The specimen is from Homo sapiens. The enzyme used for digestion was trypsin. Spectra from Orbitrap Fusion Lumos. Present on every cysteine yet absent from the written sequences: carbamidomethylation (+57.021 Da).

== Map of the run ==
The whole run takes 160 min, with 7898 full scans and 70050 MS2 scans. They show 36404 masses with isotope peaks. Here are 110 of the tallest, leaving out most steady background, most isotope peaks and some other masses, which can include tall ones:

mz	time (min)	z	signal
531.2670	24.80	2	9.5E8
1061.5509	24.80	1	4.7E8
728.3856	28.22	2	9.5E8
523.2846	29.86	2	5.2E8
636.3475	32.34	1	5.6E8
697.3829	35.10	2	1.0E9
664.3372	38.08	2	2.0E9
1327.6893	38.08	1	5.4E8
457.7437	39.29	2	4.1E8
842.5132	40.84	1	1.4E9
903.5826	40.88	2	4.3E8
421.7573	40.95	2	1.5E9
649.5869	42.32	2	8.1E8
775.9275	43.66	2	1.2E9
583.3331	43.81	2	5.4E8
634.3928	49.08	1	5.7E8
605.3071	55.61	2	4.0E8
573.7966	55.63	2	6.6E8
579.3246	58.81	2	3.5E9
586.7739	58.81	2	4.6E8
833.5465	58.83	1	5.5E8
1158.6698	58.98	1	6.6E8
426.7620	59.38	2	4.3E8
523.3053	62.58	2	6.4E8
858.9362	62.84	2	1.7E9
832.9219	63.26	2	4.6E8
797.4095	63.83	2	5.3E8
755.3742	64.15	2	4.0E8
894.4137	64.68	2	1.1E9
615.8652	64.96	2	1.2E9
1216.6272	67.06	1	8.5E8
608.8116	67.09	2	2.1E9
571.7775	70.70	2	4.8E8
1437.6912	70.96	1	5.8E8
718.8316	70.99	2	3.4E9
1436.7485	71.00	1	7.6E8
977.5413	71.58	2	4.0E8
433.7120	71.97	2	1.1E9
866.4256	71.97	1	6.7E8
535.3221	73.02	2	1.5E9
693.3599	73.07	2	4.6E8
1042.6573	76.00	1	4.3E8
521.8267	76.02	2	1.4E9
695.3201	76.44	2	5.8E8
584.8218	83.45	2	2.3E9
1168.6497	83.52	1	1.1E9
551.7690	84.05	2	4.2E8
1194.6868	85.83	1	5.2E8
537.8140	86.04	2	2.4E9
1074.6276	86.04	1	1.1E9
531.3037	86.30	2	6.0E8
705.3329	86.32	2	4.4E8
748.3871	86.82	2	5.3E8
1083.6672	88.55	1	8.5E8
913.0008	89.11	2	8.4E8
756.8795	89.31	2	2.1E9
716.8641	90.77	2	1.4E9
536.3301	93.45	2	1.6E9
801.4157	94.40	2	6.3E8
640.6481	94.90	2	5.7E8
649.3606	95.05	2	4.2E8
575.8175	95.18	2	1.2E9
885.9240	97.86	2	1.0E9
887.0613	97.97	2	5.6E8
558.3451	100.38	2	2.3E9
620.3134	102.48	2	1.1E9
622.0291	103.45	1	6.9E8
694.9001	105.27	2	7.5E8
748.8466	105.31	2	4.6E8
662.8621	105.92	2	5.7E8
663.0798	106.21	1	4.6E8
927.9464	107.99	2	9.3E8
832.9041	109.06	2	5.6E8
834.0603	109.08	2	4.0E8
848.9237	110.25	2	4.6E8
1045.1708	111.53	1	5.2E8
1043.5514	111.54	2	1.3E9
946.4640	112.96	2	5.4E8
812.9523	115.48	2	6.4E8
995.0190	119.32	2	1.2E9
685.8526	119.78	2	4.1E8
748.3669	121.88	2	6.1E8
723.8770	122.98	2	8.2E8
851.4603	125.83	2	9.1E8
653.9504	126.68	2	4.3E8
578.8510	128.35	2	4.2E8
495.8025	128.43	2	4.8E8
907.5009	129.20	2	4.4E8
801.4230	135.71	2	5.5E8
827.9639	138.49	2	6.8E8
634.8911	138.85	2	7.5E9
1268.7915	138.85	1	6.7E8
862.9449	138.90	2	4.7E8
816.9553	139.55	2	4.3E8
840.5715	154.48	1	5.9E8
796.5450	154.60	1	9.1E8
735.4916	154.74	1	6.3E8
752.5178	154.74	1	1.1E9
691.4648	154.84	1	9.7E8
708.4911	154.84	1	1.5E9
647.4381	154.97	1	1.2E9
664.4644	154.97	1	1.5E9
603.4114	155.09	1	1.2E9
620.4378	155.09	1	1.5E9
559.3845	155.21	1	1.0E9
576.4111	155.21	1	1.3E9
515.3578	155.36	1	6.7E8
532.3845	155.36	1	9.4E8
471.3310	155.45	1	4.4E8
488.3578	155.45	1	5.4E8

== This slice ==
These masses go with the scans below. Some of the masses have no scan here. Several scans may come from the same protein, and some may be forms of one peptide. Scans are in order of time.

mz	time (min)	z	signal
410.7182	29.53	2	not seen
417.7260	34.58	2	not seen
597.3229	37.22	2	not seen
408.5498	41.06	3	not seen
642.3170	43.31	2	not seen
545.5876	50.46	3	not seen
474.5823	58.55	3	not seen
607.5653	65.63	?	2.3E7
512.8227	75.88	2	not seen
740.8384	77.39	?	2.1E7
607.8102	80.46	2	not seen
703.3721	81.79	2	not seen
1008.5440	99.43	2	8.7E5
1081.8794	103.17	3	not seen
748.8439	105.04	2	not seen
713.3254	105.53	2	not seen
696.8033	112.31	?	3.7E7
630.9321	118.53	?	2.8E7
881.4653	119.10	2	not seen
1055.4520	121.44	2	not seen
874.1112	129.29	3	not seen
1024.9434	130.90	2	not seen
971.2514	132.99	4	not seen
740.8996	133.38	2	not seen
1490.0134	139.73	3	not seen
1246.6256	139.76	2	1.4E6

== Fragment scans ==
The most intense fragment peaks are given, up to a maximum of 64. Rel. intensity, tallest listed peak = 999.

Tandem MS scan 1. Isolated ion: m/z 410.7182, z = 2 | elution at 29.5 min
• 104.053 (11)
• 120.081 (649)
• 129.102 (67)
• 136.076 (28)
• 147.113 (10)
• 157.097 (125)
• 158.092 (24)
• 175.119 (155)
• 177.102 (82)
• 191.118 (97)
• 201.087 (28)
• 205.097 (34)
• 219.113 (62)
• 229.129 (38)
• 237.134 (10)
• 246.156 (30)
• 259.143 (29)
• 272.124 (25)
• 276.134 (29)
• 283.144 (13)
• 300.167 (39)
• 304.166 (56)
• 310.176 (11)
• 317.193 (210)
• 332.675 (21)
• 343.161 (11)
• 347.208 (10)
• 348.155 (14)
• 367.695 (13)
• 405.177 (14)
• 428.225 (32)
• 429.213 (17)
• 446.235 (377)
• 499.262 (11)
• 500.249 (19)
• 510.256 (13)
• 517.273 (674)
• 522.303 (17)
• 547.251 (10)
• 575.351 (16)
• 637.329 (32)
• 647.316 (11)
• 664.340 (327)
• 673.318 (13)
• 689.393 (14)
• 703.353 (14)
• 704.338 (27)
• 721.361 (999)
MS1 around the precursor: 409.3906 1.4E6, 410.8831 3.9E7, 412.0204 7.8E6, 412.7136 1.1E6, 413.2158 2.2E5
What it could be:
- VGFAEAAR (99%)
Protein: Cathepsin D (CTSD, P07339)
Fragment matches: 175.119 y1, 246.156 y2, 317.193 y3, 446.235 y4, 517.273 y5, 259.143 y5 2+, 664.340 y6, 332.675 y6 2+, 721.361 y7, 157.097 b2, 304.166 b3, 158.092 y1-NH3, 229.129 y2-NH3, 300.167 y3-NH3, 428.225 y4-H2O, 429.213 y4-NH3, 499.262 y5-H2O, 500.249 y5-NH3, 647.316 y6-NH3, 703.353 y7-H2O, 704.338 y7-NH3, 129.102 a2, 177.102 int GF-CO, 191.118 int FA-CO, 201.087 int AE, 205.097 int GF, 219.113 int FA, 272.124 int AEA, 276.134 int GFA, 343.161 int AEAA, 348.155 int FAE, 405.177 int GFAE, 120.081 immonium F

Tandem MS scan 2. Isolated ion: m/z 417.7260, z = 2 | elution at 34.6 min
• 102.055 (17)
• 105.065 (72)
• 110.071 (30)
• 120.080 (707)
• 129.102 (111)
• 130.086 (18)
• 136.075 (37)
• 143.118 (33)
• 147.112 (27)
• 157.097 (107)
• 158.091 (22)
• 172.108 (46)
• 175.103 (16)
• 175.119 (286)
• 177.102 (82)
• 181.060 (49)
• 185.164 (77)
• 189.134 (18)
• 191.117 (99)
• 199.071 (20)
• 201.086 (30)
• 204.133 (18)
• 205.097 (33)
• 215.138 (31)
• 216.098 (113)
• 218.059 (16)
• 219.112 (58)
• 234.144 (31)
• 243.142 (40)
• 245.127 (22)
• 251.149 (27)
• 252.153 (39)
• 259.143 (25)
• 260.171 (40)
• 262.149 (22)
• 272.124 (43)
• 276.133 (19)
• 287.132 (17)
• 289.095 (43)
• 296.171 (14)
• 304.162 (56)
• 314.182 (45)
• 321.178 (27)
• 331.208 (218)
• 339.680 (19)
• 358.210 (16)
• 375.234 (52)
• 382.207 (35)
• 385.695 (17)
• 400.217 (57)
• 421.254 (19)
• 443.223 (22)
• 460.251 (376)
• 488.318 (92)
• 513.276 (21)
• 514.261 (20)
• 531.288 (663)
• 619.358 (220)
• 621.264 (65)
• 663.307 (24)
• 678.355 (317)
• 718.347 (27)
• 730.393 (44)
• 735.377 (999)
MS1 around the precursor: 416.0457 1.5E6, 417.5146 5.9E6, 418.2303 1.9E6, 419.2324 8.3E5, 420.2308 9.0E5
Relative to scan 1, this peptide measures about 14.02 Da heavier. Shared peaks include scan 1's b2 and b3. Shifted by that mass: scan 1's y1 to 189.134, y2 to 260.171, y3 to 331.208, y4 to 460.251, y5 to 531.288.
What it could be:
- VGFAEAAR[Methyl] (75%)
Protein: Cathepsin D (CTSD, P07339), if the peptide is right
Fragment matches: 189.134 y1, 260.171 y2, 331.208 y3, 460.251 y4, 531.288 y5, 678.355 y6, 339.680 y6 2+, 735.377 y7, 157.097 b2, 304.162 b3, 172.108 y1-NH3, 243.142 y2-NH3, 314.182 y3-NH3, 443.223 y4-NH3, 513.276 y5-H2O, 514.261 y5-NH3, 718.347 y7-NH3, 129.102 a2, 177.102 int GF-CO, 191.117 int FA-CO, 201.086 int AE, 205.097 int GF, 219.112 int FA, 272.124 int AEA, 276.133 int GFA, 102.055 immonium E, 120.080 immonium F

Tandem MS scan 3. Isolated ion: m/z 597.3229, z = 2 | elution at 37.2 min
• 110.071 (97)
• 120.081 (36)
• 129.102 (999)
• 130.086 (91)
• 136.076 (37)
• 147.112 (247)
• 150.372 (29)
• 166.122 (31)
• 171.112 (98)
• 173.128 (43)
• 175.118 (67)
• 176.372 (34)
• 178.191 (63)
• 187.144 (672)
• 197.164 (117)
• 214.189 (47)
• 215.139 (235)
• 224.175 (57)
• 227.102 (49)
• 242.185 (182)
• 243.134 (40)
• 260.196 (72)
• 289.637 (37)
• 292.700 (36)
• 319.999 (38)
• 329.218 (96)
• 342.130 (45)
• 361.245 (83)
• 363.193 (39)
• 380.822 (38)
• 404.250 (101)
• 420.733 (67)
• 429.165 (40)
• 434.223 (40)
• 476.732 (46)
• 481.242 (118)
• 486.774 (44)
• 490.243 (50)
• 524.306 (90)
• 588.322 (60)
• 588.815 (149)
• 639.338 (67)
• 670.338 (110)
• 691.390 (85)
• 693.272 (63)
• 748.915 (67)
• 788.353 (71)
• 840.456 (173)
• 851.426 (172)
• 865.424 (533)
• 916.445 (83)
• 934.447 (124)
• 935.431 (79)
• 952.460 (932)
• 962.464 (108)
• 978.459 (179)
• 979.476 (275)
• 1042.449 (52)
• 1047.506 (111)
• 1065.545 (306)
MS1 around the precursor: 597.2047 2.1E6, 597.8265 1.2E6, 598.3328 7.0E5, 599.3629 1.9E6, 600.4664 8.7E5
What it could be:
- KLSPEDYTLK (99%)
Protein: Cathepsin D (CTSD, P07339)
Fragment matches: 147.112 y1, 260.196 y2, 361.245 y3, 524.306 y4, 639.338 y5, 865.424 y7, 952.460 y8, 476.732 y8 2+, 1065.545 y9, 242.185 b2, 329.218 b3, 670.338 b6, 934.447 b8, 129.102 y1-H2O, 130.086 y1-NH3, 935.431 y8-NH3, 224.175 b2-H2O, 916.445 b8-H2O, 214.189 a2, 588.322 precursor-H2O 2+, 588.815 precursor-NH3 2+, 187.144 int TL-CO, 215.139 int TL, 227.102 int PE, 342.130 int PED, 136.076 immonium Y

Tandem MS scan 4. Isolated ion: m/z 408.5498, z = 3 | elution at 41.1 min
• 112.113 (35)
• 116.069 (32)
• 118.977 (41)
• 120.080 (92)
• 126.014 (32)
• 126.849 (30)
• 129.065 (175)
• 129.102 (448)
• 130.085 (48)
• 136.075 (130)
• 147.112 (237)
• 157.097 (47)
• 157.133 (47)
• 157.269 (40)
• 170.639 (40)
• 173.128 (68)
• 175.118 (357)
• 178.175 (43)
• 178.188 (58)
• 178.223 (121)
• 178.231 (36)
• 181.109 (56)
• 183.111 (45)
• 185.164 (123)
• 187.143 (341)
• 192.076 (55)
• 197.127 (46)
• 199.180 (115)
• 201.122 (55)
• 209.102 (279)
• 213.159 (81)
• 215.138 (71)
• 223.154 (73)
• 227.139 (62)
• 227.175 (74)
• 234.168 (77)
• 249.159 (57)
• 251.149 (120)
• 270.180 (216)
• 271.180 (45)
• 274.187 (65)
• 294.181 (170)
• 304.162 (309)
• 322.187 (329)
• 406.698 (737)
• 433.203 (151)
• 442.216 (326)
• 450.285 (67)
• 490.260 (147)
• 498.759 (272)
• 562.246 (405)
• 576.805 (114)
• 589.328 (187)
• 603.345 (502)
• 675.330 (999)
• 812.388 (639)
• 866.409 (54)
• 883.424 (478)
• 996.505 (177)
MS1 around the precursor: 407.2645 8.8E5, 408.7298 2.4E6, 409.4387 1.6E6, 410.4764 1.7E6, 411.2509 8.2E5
What it could be:
- AGVLAHLEEER (99%)
Protein: Myosin-10 (MYH10, P35580) (or a close relative)
Fragment matches: 175.118 y1, 304.162 y2, 433.203 y3, 562.246 y4, 675.330 y5, 812.388 y6, 406.698 y6 2+, 883.424 y7, 442.216 y7 2+, 996.505 y8, 498.759 y8 2+, 576.805 y10 2+, 129.065 b2, 129.102 int GV-CO, 157.097 int GV, 181.109 int AH-CO, 185.164 int VL-CO, 209.102 int AH, 213.159 int VL, 223.154 int HL-CO, 251.149 int HL, 270.180 int GVL, 322.187 int LAH

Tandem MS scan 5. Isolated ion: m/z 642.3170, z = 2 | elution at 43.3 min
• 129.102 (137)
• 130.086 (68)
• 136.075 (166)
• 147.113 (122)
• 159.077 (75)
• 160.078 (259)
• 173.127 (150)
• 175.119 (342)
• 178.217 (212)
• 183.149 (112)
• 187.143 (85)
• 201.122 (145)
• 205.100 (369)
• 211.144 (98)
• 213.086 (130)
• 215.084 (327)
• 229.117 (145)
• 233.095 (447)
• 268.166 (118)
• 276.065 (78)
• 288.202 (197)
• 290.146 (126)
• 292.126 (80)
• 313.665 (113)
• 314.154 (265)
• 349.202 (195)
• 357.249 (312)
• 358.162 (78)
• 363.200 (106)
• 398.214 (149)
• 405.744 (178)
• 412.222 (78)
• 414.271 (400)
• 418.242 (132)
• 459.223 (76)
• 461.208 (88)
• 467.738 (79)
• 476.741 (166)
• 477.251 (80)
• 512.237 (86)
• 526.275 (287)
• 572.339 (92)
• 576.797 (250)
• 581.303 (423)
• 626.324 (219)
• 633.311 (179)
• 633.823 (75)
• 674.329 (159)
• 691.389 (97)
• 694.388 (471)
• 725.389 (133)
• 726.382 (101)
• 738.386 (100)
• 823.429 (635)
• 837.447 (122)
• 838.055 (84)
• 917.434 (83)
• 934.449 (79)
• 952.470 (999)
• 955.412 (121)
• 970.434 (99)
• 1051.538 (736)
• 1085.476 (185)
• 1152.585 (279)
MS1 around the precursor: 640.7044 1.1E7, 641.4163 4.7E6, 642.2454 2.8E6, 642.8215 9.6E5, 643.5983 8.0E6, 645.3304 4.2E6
What it could be:
- MTVEEIYKDR (99%)
Protein: Flotillin-1 (FLOT1, O75955)
Fragment matches: 175.119 y1, 290.146 y2, 418.242 y3, 581.303 y4, 694.388 y5, 823.429 y6, 412.222 y6 2+, 952.470 y7, 476.741 y7 2+, 1051.538 y8, 526.275 y8 2+, 1152.585 y9, 576.797 y9 2+, 233.095 b2, 461.208 b4, 467.738 y7-H2O 2+, 215.084 b2-H2O, 314.154 b3-H2O, 205.100 a2, 633.311 precursor-H2O 2+, 173.127 int TV-CO, 201.122 int TV, 229.117 int VE, 358.162 int VEE, 136.075 immonium Y

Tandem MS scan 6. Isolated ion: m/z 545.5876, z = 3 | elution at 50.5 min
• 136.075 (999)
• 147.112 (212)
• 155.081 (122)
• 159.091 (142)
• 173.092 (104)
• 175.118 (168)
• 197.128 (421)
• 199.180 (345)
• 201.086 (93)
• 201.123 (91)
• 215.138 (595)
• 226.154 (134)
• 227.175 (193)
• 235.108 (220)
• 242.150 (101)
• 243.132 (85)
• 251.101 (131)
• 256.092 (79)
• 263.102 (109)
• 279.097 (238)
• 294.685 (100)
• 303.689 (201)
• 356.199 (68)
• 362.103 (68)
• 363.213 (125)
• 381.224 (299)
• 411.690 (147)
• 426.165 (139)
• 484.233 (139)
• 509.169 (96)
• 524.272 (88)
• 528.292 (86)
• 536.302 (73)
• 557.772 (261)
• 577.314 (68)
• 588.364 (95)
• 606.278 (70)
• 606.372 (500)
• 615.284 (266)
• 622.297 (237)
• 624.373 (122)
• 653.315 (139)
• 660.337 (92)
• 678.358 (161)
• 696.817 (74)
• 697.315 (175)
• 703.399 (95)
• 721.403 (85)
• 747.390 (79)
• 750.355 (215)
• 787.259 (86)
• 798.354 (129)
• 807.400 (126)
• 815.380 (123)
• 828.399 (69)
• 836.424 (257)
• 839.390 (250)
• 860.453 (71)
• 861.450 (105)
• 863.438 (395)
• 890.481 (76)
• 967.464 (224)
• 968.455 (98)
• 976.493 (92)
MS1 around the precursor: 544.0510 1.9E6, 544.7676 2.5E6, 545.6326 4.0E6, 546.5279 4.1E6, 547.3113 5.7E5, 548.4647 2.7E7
What it could be:
- EIYDFMDDPKPHK (99%)
Protein: Phosphatidylserine synthase 2 (PTDSS2, Q9BVG9)
Fragment matches: 147.112 y1, 381.224 y3, 606.372 y5, 303.689 y5 2+, 721.403 y6, 836.424 y7, 967.464 y8, 484.233 y8 2+, 557.772 y9 2+, 615.284 y10 2+, 696.817 y11 2+, 243.132 b2, 363.213 y3-H2O, 606.278 y10-H2O 2+, 215.138 a2, 362.103 int MDD, 426.165 int YDF, 509.169 int DFMD, 136.075 immonium Y

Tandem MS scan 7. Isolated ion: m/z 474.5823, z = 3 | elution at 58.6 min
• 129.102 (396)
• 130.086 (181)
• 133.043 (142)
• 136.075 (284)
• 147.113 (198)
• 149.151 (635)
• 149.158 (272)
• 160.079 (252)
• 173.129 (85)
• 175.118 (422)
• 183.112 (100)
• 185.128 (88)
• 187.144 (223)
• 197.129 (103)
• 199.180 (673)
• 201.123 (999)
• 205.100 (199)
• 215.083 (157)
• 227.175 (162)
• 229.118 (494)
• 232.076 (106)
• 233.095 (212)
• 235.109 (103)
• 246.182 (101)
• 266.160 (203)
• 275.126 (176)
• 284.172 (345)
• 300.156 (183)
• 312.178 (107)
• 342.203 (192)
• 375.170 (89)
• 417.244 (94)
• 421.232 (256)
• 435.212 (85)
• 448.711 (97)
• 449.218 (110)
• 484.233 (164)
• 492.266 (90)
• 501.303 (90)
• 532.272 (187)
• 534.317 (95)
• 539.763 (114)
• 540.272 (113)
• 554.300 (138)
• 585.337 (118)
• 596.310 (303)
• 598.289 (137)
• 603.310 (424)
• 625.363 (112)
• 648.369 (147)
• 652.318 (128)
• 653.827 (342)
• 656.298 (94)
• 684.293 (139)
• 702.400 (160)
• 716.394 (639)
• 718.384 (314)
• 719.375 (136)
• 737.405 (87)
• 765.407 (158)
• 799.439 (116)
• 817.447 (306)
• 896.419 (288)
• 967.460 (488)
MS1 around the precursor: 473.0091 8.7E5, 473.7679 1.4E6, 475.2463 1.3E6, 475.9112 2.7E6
What it could be:
- LLDIACW[Oxidation]IHHK (90%)
Protein: Cathepsin D (CTSD, P07339)
Fragment matches: 147.113 y1, 284.172 y2, 421.232 y3, 534.317 y4, 896.419 y6, 448.711 y6 2+, 967.460 y7, 484.233 y7 2+, 598.289 y9 2+, 227.175 b2, 342.203 b3, 129.102 y1-H2O, 130.086 y1-NH3, 266.160 y2-H2O, 199.180 a2, 300.156 int DIA, 133.043 immonium C(cam)

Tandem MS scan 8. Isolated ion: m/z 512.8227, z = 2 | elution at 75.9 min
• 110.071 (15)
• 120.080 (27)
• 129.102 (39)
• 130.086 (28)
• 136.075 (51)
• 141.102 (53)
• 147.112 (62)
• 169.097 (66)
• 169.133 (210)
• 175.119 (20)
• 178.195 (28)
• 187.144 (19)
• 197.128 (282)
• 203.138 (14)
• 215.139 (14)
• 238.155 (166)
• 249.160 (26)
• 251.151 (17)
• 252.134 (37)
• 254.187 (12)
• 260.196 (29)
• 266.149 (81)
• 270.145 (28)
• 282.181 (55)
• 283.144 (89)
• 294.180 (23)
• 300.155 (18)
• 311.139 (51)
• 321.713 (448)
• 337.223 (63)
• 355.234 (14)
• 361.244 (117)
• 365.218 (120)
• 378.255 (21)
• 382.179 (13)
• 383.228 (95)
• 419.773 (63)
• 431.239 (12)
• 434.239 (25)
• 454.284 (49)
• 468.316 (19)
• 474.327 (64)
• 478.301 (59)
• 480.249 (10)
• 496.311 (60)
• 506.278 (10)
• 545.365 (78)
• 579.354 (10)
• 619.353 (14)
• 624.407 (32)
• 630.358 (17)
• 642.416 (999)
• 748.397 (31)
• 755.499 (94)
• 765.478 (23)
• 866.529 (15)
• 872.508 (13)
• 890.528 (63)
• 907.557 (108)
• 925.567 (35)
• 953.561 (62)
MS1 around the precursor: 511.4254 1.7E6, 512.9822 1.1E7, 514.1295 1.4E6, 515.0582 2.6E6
What it could be:
- VST[Dehydrated]LPAITLK (60%)
- VS[Dehydrated]TLPAITLK (30%)
These differ only in where the modification sits.
Protein: Cathepsin D (CTSD, P07339)
Fragment matches, taking the likeliest candidate: 147.112 y1, 260.196 y2, 361.244 y3, 474.327 y4, 545.365 y5, 642.416 y6, 321.713 y6 2+, 755.499 y7, 378.255 y7 2+, 419.773 y8 2+, 925.567 y9, 270.145 b3, 383.228 b4, 129.102 y1-H2O, 130.086 y1-NH3, 624.407 y6-H2O, 907.557 y9-H2O, 454.284 y9-H2O 2+, 169.097 b2-H2O, 252.134 b3-H2O, 365.218 b4-H2O, 355.234 a4, 169.133 int T[Dehydrated]L-CO, 187.144 int IT-CO, 197.128 int T[Dehydrated]L, 215.139 int IT, 282.181 int LPA, 294.180 int T[Dehydrated]LP, 496.311 int PAITL

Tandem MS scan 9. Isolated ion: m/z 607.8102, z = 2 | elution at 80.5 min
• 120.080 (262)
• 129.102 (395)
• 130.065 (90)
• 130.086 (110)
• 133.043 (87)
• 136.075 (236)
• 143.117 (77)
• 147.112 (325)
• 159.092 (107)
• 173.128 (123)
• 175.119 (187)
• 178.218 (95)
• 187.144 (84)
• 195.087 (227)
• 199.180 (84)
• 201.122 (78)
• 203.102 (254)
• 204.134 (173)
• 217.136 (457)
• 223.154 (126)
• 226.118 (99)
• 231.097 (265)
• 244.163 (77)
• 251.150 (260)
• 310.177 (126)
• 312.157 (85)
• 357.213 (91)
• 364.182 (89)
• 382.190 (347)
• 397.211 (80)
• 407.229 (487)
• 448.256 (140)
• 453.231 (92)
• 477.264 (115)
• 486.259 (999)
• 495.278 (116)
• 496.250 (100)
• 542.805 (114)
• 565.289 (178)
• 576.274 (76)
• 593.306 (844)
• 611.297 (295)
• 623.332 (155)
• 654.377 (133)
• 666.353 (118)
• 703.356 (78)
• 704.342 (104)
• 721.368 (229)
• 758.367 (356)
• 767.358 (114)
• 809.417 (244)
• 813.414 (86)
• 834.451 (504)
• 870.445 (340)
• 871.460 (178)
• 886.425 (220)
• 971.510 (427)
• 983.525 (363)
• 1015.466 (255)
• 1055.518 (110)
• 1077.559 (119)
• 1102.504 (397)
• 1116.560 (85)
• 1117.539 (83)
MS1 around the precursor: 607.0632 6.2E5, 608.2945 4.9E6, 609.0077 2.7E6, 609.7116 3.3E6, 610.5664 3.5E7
What it could be:
- HGLWICPFGK (90%)
Protein: Transmembrane protein 267 (TMEM267, Q0VDI3)
Fragment matches: 147.112 y1, 204.134 y2, 448.256 y4, 721.368 y6, 1077.559 y9, 195.087 b2, 767.358 b6, 129.102 y1-H2O, 130.086 y1-NH3, 704.342 y6-NH3, 120.080 immonium F, 133.043 immonium C(cam), 159.092 immonium W

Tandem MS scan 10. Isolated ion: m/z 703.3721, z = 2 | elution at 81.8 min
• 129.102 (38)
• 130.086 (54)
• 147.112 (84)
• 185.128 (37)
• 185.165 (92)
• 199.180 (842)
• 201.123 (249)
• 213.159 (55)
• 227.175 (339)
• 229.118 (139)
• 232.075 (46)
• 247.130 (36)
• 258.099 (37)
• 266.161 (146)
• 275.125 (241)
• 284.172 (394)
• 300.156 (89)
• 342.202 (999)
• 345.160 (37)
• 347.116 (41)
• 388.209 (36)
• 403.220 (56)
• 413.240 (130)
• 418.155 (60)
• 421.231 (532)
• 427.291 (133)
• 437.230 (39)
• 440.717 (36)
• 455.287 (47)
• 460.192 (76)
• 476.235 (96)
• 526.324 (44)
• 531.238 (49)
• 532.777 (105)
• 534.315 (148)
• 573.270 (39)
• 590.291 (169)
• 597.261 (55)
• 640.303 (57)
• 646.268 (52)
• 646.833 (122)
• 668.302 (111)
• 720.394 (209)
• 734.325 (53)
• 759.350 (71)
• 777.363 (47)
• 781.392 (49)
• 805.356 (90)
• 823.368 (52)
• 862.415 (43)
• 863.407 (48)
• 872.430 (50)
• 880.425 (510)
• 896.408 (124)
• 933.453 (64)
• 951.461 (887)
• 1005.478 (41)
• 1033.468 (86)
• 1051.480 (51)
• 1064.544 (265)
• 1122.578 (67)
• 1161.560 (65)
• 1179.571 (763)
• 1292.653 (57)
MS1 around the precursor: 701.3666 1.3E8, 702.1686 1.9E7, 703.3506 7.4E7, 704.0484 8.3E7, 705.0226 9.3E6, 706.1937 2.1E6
Against scan 7, this peptide measures about 16.00 Da lighter. Shared peaks include that scan's b2, b3, y1, y2, y3 and y4. Moved by the same mass, divided by the ion's charge: scan 7's y6 to 880.425, y6 2+ to 440.717, y7 to 951.461, y7 2+ to 476.235, y9 2+ to 590.291.
What it could be:
- LLDIACWIHHK (99%)
Protein: Cathepsin D (CTSD, P07339)
Fragment matches: 147.112 y1, 284.172 y2, 421.231 y3, 534.315 y4, 720.394 y5, 880.425 y6, 440.717 y6 2+, 951.461 y7, 476.235 y7 2+, 1064.544 y8, 532.777 y8 2+, 1179.571 y9, 590.291 y9 2+, 1292.653 y10, 646.833 y10 2+, 227.175 b2, 342.202 b3, 455.287 b4, 526.324 b5, 872.430 b7, 1122.578 b9, 129.102 y1-H2O, 130.086 y1-NH3, 266.161 y2-H2O, 403.220 y3-H2O, 1161.560 y9-H2O, 199.180 a2, 427.291 a4, 185.128 int IA, 201.123 int LD-CO, 229.118 int LD, 232.075 int AC, 247.130 int HH-CO, 275.125 int HH, 300.156 int DIA, 345.160 int IAC, 347.116 int CW, 388.209 int IHH, 413.240 int LDIA, 418.155 int ACW, 437.230 int WIH, 531.238 int IACW, 597.261 int CWIH

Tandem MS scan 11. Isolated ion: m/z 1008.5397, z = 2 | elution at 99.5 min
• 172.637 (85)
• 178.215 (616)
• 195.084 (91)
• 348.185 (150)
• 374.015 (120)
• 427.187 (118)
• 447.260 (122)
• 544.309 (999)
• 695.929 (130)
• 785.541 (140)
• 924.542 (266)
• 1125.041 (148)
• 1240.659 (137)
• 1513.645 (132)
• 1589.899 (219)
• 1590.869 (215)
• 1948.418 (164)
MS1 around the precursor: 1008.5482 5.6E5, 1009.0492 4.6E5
What it could be:
- APEEPNIQVNPLGIPVNSK (90%)
Protein: Cell surface glycoprotein MUC18 (MCAM, P43121)
Fragment matches: 348.185 y3, 447.260 y4, 544.309 y5, 924.542 y9, 1589.899 y15, 427.187 b4

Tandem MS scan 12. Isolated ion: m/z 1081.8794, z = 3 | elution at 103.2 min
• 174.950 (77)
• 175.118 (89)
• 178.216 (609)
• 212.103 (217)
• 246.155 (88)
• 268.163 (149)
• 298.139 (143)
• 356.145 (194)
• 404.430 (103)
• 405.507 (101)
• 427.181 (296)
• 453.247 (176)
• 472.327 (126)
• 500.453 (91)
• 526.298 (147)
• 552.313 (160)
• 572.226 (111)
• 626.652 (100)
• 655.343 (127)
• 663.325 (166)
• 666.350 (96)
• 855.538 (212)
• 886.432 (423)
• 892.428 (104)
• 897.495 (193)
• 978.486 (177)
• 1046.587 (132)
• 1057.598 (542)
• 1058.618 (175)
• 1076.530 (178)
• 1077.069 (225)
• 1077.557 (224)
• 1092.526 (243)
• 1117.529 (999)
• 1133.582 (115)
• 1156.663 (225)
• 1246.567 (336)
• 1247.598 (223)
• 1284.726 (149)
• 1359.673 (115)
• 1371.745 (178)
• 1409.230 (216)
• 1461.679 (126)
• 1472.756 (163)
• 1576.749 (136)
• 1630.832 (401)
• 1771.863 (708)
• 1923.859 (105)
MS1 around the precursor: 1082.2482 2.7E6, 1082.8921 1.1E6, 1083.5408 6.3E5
What it could be:
- APEEPNIQVNPLGIPVNSKEPEEVATCVGR (90%)
Protein: Cell surface glycoprotein MUC18 (MCAM, P43121)
Fragment matches: 175.118 y1, 663.325 y6, 1117.529 y10, 1246.567 y11, 1461.679 y13, 1771.863 y16, 886.432 y16 2+, 1133.582 y21 2+, 1409.230 y26 2+, 298.139 b3, 427.181 b4, 978.486 b9, 1092.526 b10, 1359.673 b13, 1472.756 b14, 212.103 int PN, 268.163 int PLG, 356.145 int PEE, 453.247 int PNIQ, 526.298 int PVNSK, 552.313 int PNIQV, 655.343 int PVNSKE

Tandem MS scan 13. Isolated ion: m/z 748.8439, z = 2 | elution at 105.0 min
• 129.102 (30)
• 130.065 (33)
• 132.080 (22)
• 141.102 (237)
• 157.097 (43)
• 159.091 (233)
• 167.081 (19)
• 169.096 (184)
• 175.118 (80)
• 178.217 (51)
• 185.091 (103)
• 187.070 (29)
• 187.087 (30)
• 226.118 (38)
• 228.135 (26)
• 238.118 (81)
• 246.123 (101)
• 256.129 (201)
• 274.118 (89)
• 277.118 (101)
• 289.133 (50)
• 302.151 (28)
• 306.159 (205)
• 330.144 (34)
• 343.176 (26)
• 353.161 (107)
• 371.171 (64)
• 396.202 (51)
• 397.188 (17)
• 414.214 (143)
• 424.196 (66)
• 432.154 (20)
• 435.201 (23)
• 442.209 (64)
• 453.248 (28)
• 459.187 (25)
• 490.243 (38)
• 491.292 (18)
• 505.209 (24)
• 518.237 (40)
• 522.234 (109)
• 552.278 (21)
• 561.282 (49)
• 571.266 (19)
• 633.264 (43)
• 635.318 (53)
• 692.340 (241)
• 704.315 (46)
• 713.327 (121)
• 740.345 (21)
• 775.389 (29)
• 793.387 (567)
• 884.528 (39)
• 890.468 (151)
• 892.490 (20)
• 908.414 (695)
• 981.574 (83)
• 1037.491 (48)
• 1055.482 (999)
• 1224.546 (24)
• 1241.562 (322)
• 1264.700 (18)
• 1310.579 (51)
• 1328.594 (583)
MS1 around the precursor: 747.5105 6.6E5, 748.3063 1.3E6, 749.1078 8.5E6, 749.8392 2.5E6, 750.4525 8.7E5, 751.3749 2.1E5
What it could be:
- APSWFDTGLSEMR (99%)
Protein: Alpha-crystallin B chain (CRYAB, P02511)
Fragment matches: 175.118 y1, 306.159 y2, 435.201 y3, 522.234 y4, 635.318 y5, 692.340 y6, 793.387 y7, 908.414 y8, 1055.482 y9, 1241.562 y10, 1328.594 y11, 713.327 y12 2+, 169.096 b2, 256.129 b3, 442.209 b4, 289.133 y2-NH3, 505.209 y4-NH3, 1224.546 y10-NH3, 1310.579 y11-H2O, 238.118 b3-H2O, 424.196 b4-H2O, 571.266 b5-H2O, 141.102 a2, 228.135 a3, 414.214 a4, 157.097 int PS-CO, 167.081 int PS-H2O, 185.091 int PS, 246.123 int SW-CO, 274.118 int SW, 353.161 int PSW-H2O, 371.171 int PSW, 518.237 int PSWF, 633.264 int PSWFD, 159.091 immonium W

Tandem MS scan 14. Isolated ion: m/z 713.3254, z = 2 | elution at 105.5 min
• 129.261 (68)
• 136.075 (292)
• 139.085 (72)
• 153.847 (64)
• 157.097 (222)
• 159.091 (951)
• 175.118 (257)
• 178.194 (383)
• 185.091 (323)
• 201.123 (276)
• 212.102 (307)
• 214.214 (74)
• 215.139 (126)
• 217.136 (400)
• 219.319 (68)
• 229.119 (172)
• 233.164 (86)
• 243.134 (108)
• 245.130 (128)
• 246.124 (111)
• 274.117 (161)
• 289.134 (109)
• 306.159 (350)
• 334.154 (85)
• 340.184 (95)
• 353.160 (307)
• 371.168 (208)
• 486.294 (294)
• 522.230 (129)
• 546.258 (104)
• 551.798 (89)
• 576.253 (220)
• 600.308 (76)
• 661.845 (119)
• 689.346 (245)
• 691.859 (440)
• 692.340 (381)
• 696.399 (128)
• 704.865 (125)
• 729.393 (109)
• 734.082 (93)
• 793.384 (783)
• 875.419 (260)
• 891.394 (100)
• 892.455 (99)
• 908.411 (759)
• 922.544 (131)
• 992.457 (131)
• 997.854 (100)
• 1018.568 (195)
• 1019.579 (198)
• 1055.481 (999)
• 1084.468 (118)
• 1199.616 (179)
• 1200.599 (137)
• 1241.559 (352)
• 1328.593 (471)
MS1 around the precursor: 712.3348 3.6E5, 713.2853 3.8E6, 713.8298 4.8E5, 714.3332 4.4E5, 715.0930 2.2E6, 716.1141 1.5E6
Compared with scan 13, the neutral mass is about 71.04 Da lighter. Recurring here: that scan's y2, y4, y6, y7, y8, y9, y10 and y11. Shifted by that mass: scan 13's b3 to 185.091 (b2 here), b4 to 371.168 (b3 here).
What it could be:
- PSWFDTGLSEMR (99%)
Protein: Alpha-crystallin B chain (CRYAB, P02511)
Fragment matches: 175.118 y1, 306.159 y2, 522.230 y4, 692.340 y6, 793.384 y7, 908.411 y8, 1055.481 y9, 1241.559 y10, 1328.593 y11, 185.091 b2, 371.168 b3, 289.134 y2-NH3, 353.160 b3-H2O, 157.097 a2, 201.123 int LS, 246.124 int SW-CO, 274.117 int SW, 334.154 int WF, 159.091 immonium W

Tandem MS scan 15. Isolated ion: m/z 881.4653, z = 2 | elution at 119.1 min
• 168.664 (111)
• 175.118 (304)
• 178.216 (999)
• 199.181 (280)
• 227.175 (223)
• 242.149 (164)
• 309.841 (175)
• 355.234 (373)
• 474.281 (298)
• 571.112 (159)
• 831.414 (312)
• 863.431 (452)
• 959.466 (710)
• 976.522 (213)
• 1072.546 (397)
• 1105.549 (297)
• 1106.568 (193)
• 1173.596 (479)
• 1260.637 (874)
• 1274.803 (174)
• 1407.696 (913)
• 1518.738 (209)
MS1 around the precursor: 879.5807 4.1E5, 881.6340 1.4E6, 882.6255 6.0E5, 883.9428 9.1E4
What it could be:
- LLQFSTIQQNDWLR (99%)
Protein: Transmembrane protein 267 (TMEM267, Q0VDI3)
Fragment matches: 175.118 y1, 474.281 y3, 831.414 y6, 959.466 y7, 1072.546 y8, 1173.596 y9, 1260.637 y10, 1407.696 y11, 227.175 b2, 355.234 b3, 1518.738 y12-NH3, 199.181 a2, 242.149 int LQ

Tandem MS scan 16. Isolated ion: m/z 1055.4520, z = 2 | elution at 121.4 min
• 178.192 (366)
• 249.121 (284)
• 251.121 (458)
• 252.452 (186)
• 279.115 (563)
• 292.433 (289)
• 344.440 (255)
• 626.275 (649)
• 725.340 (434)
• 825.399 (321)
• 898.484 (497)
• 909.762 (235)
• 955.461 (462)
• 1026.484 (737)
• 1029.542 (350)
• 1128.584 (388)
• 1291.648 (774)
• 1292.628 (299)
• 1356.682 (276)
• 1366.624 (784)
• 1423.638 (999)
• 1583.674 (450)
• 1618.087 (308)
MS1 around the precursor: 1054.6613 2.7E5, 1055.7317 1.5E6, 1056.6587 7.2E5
What it could be:
- MFFTCGPNEAMVVSGFCR (90%)
Protein: Flotillin-1 (FLOT1, O75955)
Fragment matches: 626.275 y5, 725.340 y6, 955.461 y8, 1026.484 y9, 1366.624 y12, 1423.638 y13, 1583.674 y14, 279.115 b2, 251.121 a2

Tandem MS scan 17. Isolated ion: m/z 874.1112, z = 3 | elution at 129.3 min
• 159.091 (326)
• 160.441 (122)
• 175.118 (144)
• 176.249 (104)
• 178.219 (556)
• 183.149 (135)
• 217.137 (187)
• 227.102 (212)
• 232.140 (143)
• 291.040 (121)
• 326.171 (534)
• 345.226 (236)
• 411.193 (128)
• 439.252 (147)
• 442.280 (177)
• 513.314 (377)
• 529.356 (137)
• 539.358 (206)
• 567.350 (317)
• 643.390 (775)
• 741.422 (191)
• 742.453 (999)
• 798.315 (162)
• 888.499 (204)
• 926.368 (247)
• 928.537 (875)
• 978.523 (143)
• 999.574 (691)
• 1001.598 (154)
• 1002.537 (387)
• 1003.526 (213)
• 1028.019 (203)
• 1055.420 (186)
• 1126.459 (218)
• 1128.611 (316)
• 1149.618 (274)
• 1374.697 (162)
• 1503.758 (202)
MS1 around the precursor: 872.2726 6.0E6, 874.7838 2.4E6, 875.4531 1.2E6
What it could be:
- KLPEVPPSEEEEQEAWVNALLGR (90%)
Protein: Testis-expressed protein 2 (TEX2, Q8IWB9)
Fragment matches: 175.118 y1, 232.140 y2, 345.226 y3, 529.356 y5, 643.390 y6, 742.453 y7, 928.537 y8, 999.574 y9, 1128.611 y10, 567.350 b5, 539.358 a5, 227.102 int PE, 326.171 int PEV, 439.252 int LPEV, 159.091 immonium W

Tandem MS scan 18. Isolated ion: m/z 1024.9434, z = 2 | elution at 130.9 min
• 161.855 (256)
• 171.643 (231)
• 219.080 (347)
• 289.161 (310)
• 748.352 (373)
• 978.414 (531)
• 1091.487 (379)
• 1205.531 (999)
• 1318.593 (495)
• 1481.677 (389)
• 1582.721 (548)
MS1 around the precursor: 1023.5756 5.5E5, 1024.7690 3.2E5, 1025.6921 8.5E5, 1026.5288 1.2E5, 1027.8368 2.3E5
What it could be:
- DMGYTYLNIDDCWIGGR (90%)
Protein: Alpha-N-acetylgalactosaminidase (NAGA, P17050)
Fragment matches: 289.161 y3, 748.352 y6, 978.414 y8, 1091.487 y9, 1205.531 y10, 1481.677 y12, 1582.721 y13, 219.080 a2

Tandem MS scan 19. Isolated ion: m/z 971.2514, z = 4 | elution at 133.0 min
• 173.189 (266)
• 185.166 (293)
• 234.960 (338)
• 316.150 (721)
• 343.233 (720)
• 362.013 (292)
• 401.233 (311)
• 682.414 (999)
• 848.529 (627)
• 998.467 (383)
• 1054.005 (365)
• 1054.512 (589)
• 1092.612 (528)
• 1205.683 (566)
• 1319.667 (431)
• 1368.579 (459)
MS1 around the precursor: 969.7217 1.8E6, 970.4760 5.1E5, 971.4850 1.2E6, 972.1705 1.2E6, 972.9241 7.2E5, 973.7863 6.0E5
What it could be:
- LSDIPLKPEVLAEDGVVLDSEDEVDSAVQHPELPVK (60%)
Protein: Testis-expressed protein 2 (TEX2, Q8IWB9), if the peptide is right
Fragment matches: 343.233 y3, 682.414 y6, 1054.005 y19 2+, 316.150 b3, 1092.612 b10, 401.233 y7-H2O 2+, 1054.512 y19 2+ iso1

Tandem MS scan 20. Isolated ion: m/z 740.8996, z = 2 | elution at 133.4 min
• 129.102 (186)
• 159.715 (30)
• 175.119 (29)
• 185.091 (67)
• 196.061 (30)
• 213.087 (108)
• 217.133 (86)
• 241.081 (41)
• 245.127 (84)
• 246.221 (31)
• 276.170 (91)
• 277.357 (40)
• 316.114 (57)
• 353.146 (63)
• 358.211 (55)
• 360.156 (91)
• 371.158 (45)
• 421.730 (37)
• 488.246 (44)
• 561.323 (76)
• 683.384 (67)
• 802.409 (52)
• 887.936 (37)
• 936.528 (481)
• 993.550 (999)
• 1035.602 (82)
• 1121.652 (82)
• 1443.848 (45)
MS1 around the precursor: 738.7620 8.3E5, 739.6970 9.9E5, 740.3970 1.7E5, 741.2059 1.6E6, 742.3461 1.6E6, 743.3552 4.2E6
What it could be:
- IMDWRPRHLTR (90%)
Protein: Coiled-coil and C2 domain-containing protein 2A (CC2D2A, Q9P2K1)
Fragment matches: 175.119 y1, 276.170 y2, 1121.652 y8, 561.323 y8 2+, 245.127 b2, 360.156 b3, 217.133 a2

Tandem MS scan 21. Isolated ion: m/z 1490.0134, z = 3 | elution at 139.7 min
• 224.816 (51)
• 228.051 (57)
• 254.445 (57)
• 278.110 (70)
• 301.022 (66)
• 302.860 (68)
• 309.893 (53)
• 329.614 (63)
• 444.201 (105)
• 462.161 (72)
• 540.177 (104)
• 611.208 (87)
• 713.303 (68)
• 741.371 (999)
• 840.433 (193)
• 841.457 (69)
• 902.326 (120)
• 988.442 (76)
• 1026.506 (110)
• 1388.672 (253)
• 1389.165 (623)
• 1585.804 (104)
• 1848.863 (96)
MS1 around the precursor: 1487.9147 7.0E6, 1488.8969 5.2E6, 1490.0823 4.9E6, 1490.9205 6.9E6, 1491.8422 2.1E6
What it could be:
- NYM[Oxidation]DAQYYGEIGIGTPPQCFTVVFDTGSSNLWVPSIHCK (90%)
Protein: Cathepsin D (CTSD, P07339)
Fragment matches: 444.201 y3, 741.371 y6, 840.433 y7, 1026.506 y8, 1585.804 y14, 1388.672 y24 2+, 278.110 b2, 540.177 b4, 611.208 b5, 902.326 b7, 462.161 int M[Oxidation]DAQ, 1389.165 y24 2+ iso1

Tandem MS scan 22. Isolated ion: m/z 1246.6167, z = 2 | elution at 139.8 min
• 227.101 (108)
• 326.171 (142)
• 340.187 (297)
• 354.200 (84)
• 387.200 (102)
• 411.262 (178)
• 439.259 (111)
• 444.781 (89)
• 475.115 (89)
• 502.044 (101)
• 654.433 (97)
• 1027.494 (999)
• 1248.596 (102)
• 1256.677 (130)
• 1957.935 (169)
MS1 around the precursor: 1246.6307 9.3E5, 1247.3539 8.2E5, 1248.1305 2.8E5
What it could be:
- LPEVPPSEEEEQEAWVNALLGR (60%)
Protein: Testis-expressed protein 2 (TEX2, Q8IWB9), if the peptide is right
Fragment matches: 1256.677 y11, 1027.494 y18 2+, 340.187 b3, 439.259 b4, 411.262 a4, 227.101 int PE, 326.171 int PEV

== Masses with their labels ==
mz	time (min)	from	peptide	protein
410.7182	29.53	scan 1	VGFAEAAR	CTSD
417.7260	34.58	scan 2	VGFAEAAR[Methyl] (uncertain)	CTSD, if the peptide is right
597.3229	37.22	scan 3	KLSPEDYTLK	CTSD
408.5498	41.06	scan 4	AGVLAHLEEER	MYH10 (or a close relative)
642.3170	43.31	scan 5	MTVEEIYKDR	FLOT1
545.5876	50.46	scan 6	EIYDFMDDPKPHK	PTDSS2
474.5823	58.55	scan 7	LLDIACW[Oxidation]IHHK	CTSD
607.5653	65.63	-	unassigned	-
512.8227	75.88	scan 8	VST[Dehydrated]LPAITLK (site uncertain)	CTSD
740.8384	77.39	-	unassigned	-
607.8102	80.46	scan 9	HGLWICPFGK	TMEM267
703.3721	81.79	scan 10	LLDIACWIHHK	CTSD
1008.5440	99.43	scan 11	APEEPNIQVNPLGIPVNSK	MCAM
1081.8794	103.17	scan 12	APEEPNIQVNPLGIPVNSKEPEEVATCVGR	MCAM
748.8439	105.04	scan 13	APSWFDTGLSEMR	CRYAB
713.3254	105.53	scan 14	PSWFDTGLSEMR	CRYAB
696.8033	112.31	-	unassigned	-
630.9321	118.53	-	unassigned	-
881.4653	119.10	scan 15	LLQFSTIQQNDWLR	TMEM267
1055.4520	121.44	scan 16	MFFTCGPNEAMVVSGFCR	FLOT1
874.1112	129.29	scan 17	KLPEVPPSEEEEQEAWVNALLGR	TEX2
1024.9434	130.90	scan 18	DMGYTYLNIDDCWIGGR	NAGA
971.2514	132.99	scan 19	LSDIPLKPEVLAEDGVVLDSEDEVDSAVQHPELPVK (uncertain)	TEX2, if the peptide is right
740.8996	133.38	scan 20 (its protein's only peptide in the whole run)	IMDWRPRHLTR	CC2D2A (rests on one peptide)
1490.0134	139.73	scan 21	NYM[Oxidation]DAQYYGEIGIGTPPQCFTVVFDTGSSNLWVPSIHCK	CTSD
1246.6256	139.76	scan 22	LPEVPPSEEEEQEAWVNALLGR (uncertain)	TEX2, if the peptide is right

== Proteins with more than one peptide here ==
- Scans 1, 3, 7, 8, 10 and 21: 5 peptides of Cathepsin D (CTSD, P07339). These scans cover residues 73-122, 332-341, 348-357 and 404-411 of its 412 residues. Scan 2 may belong here too.
- Scans 5 and 16: 2 peptides of Flotillin-1 (FLOT1, O75955). These scans cover residues 1-18 and 115-124 of its 427 residues.
- Scans 9 and 15: 2 peptides of Transmembrane protein 267 (TMEM267, Q0VDI3). These scans cover residues 36-49 and 163-172 of its 215 residues.
- Scans 11 and 12: 2 peptides of Cell surface glycoprotein MUC18 (MCAM, P43121). These scans cover residues 135-164 of its 646 residues.
- Scans 13 and 14: 2 peptides of Alpha-crystallin B chain (CRYAB, P02511). These scans cover residues 57-69 of its 175 residues.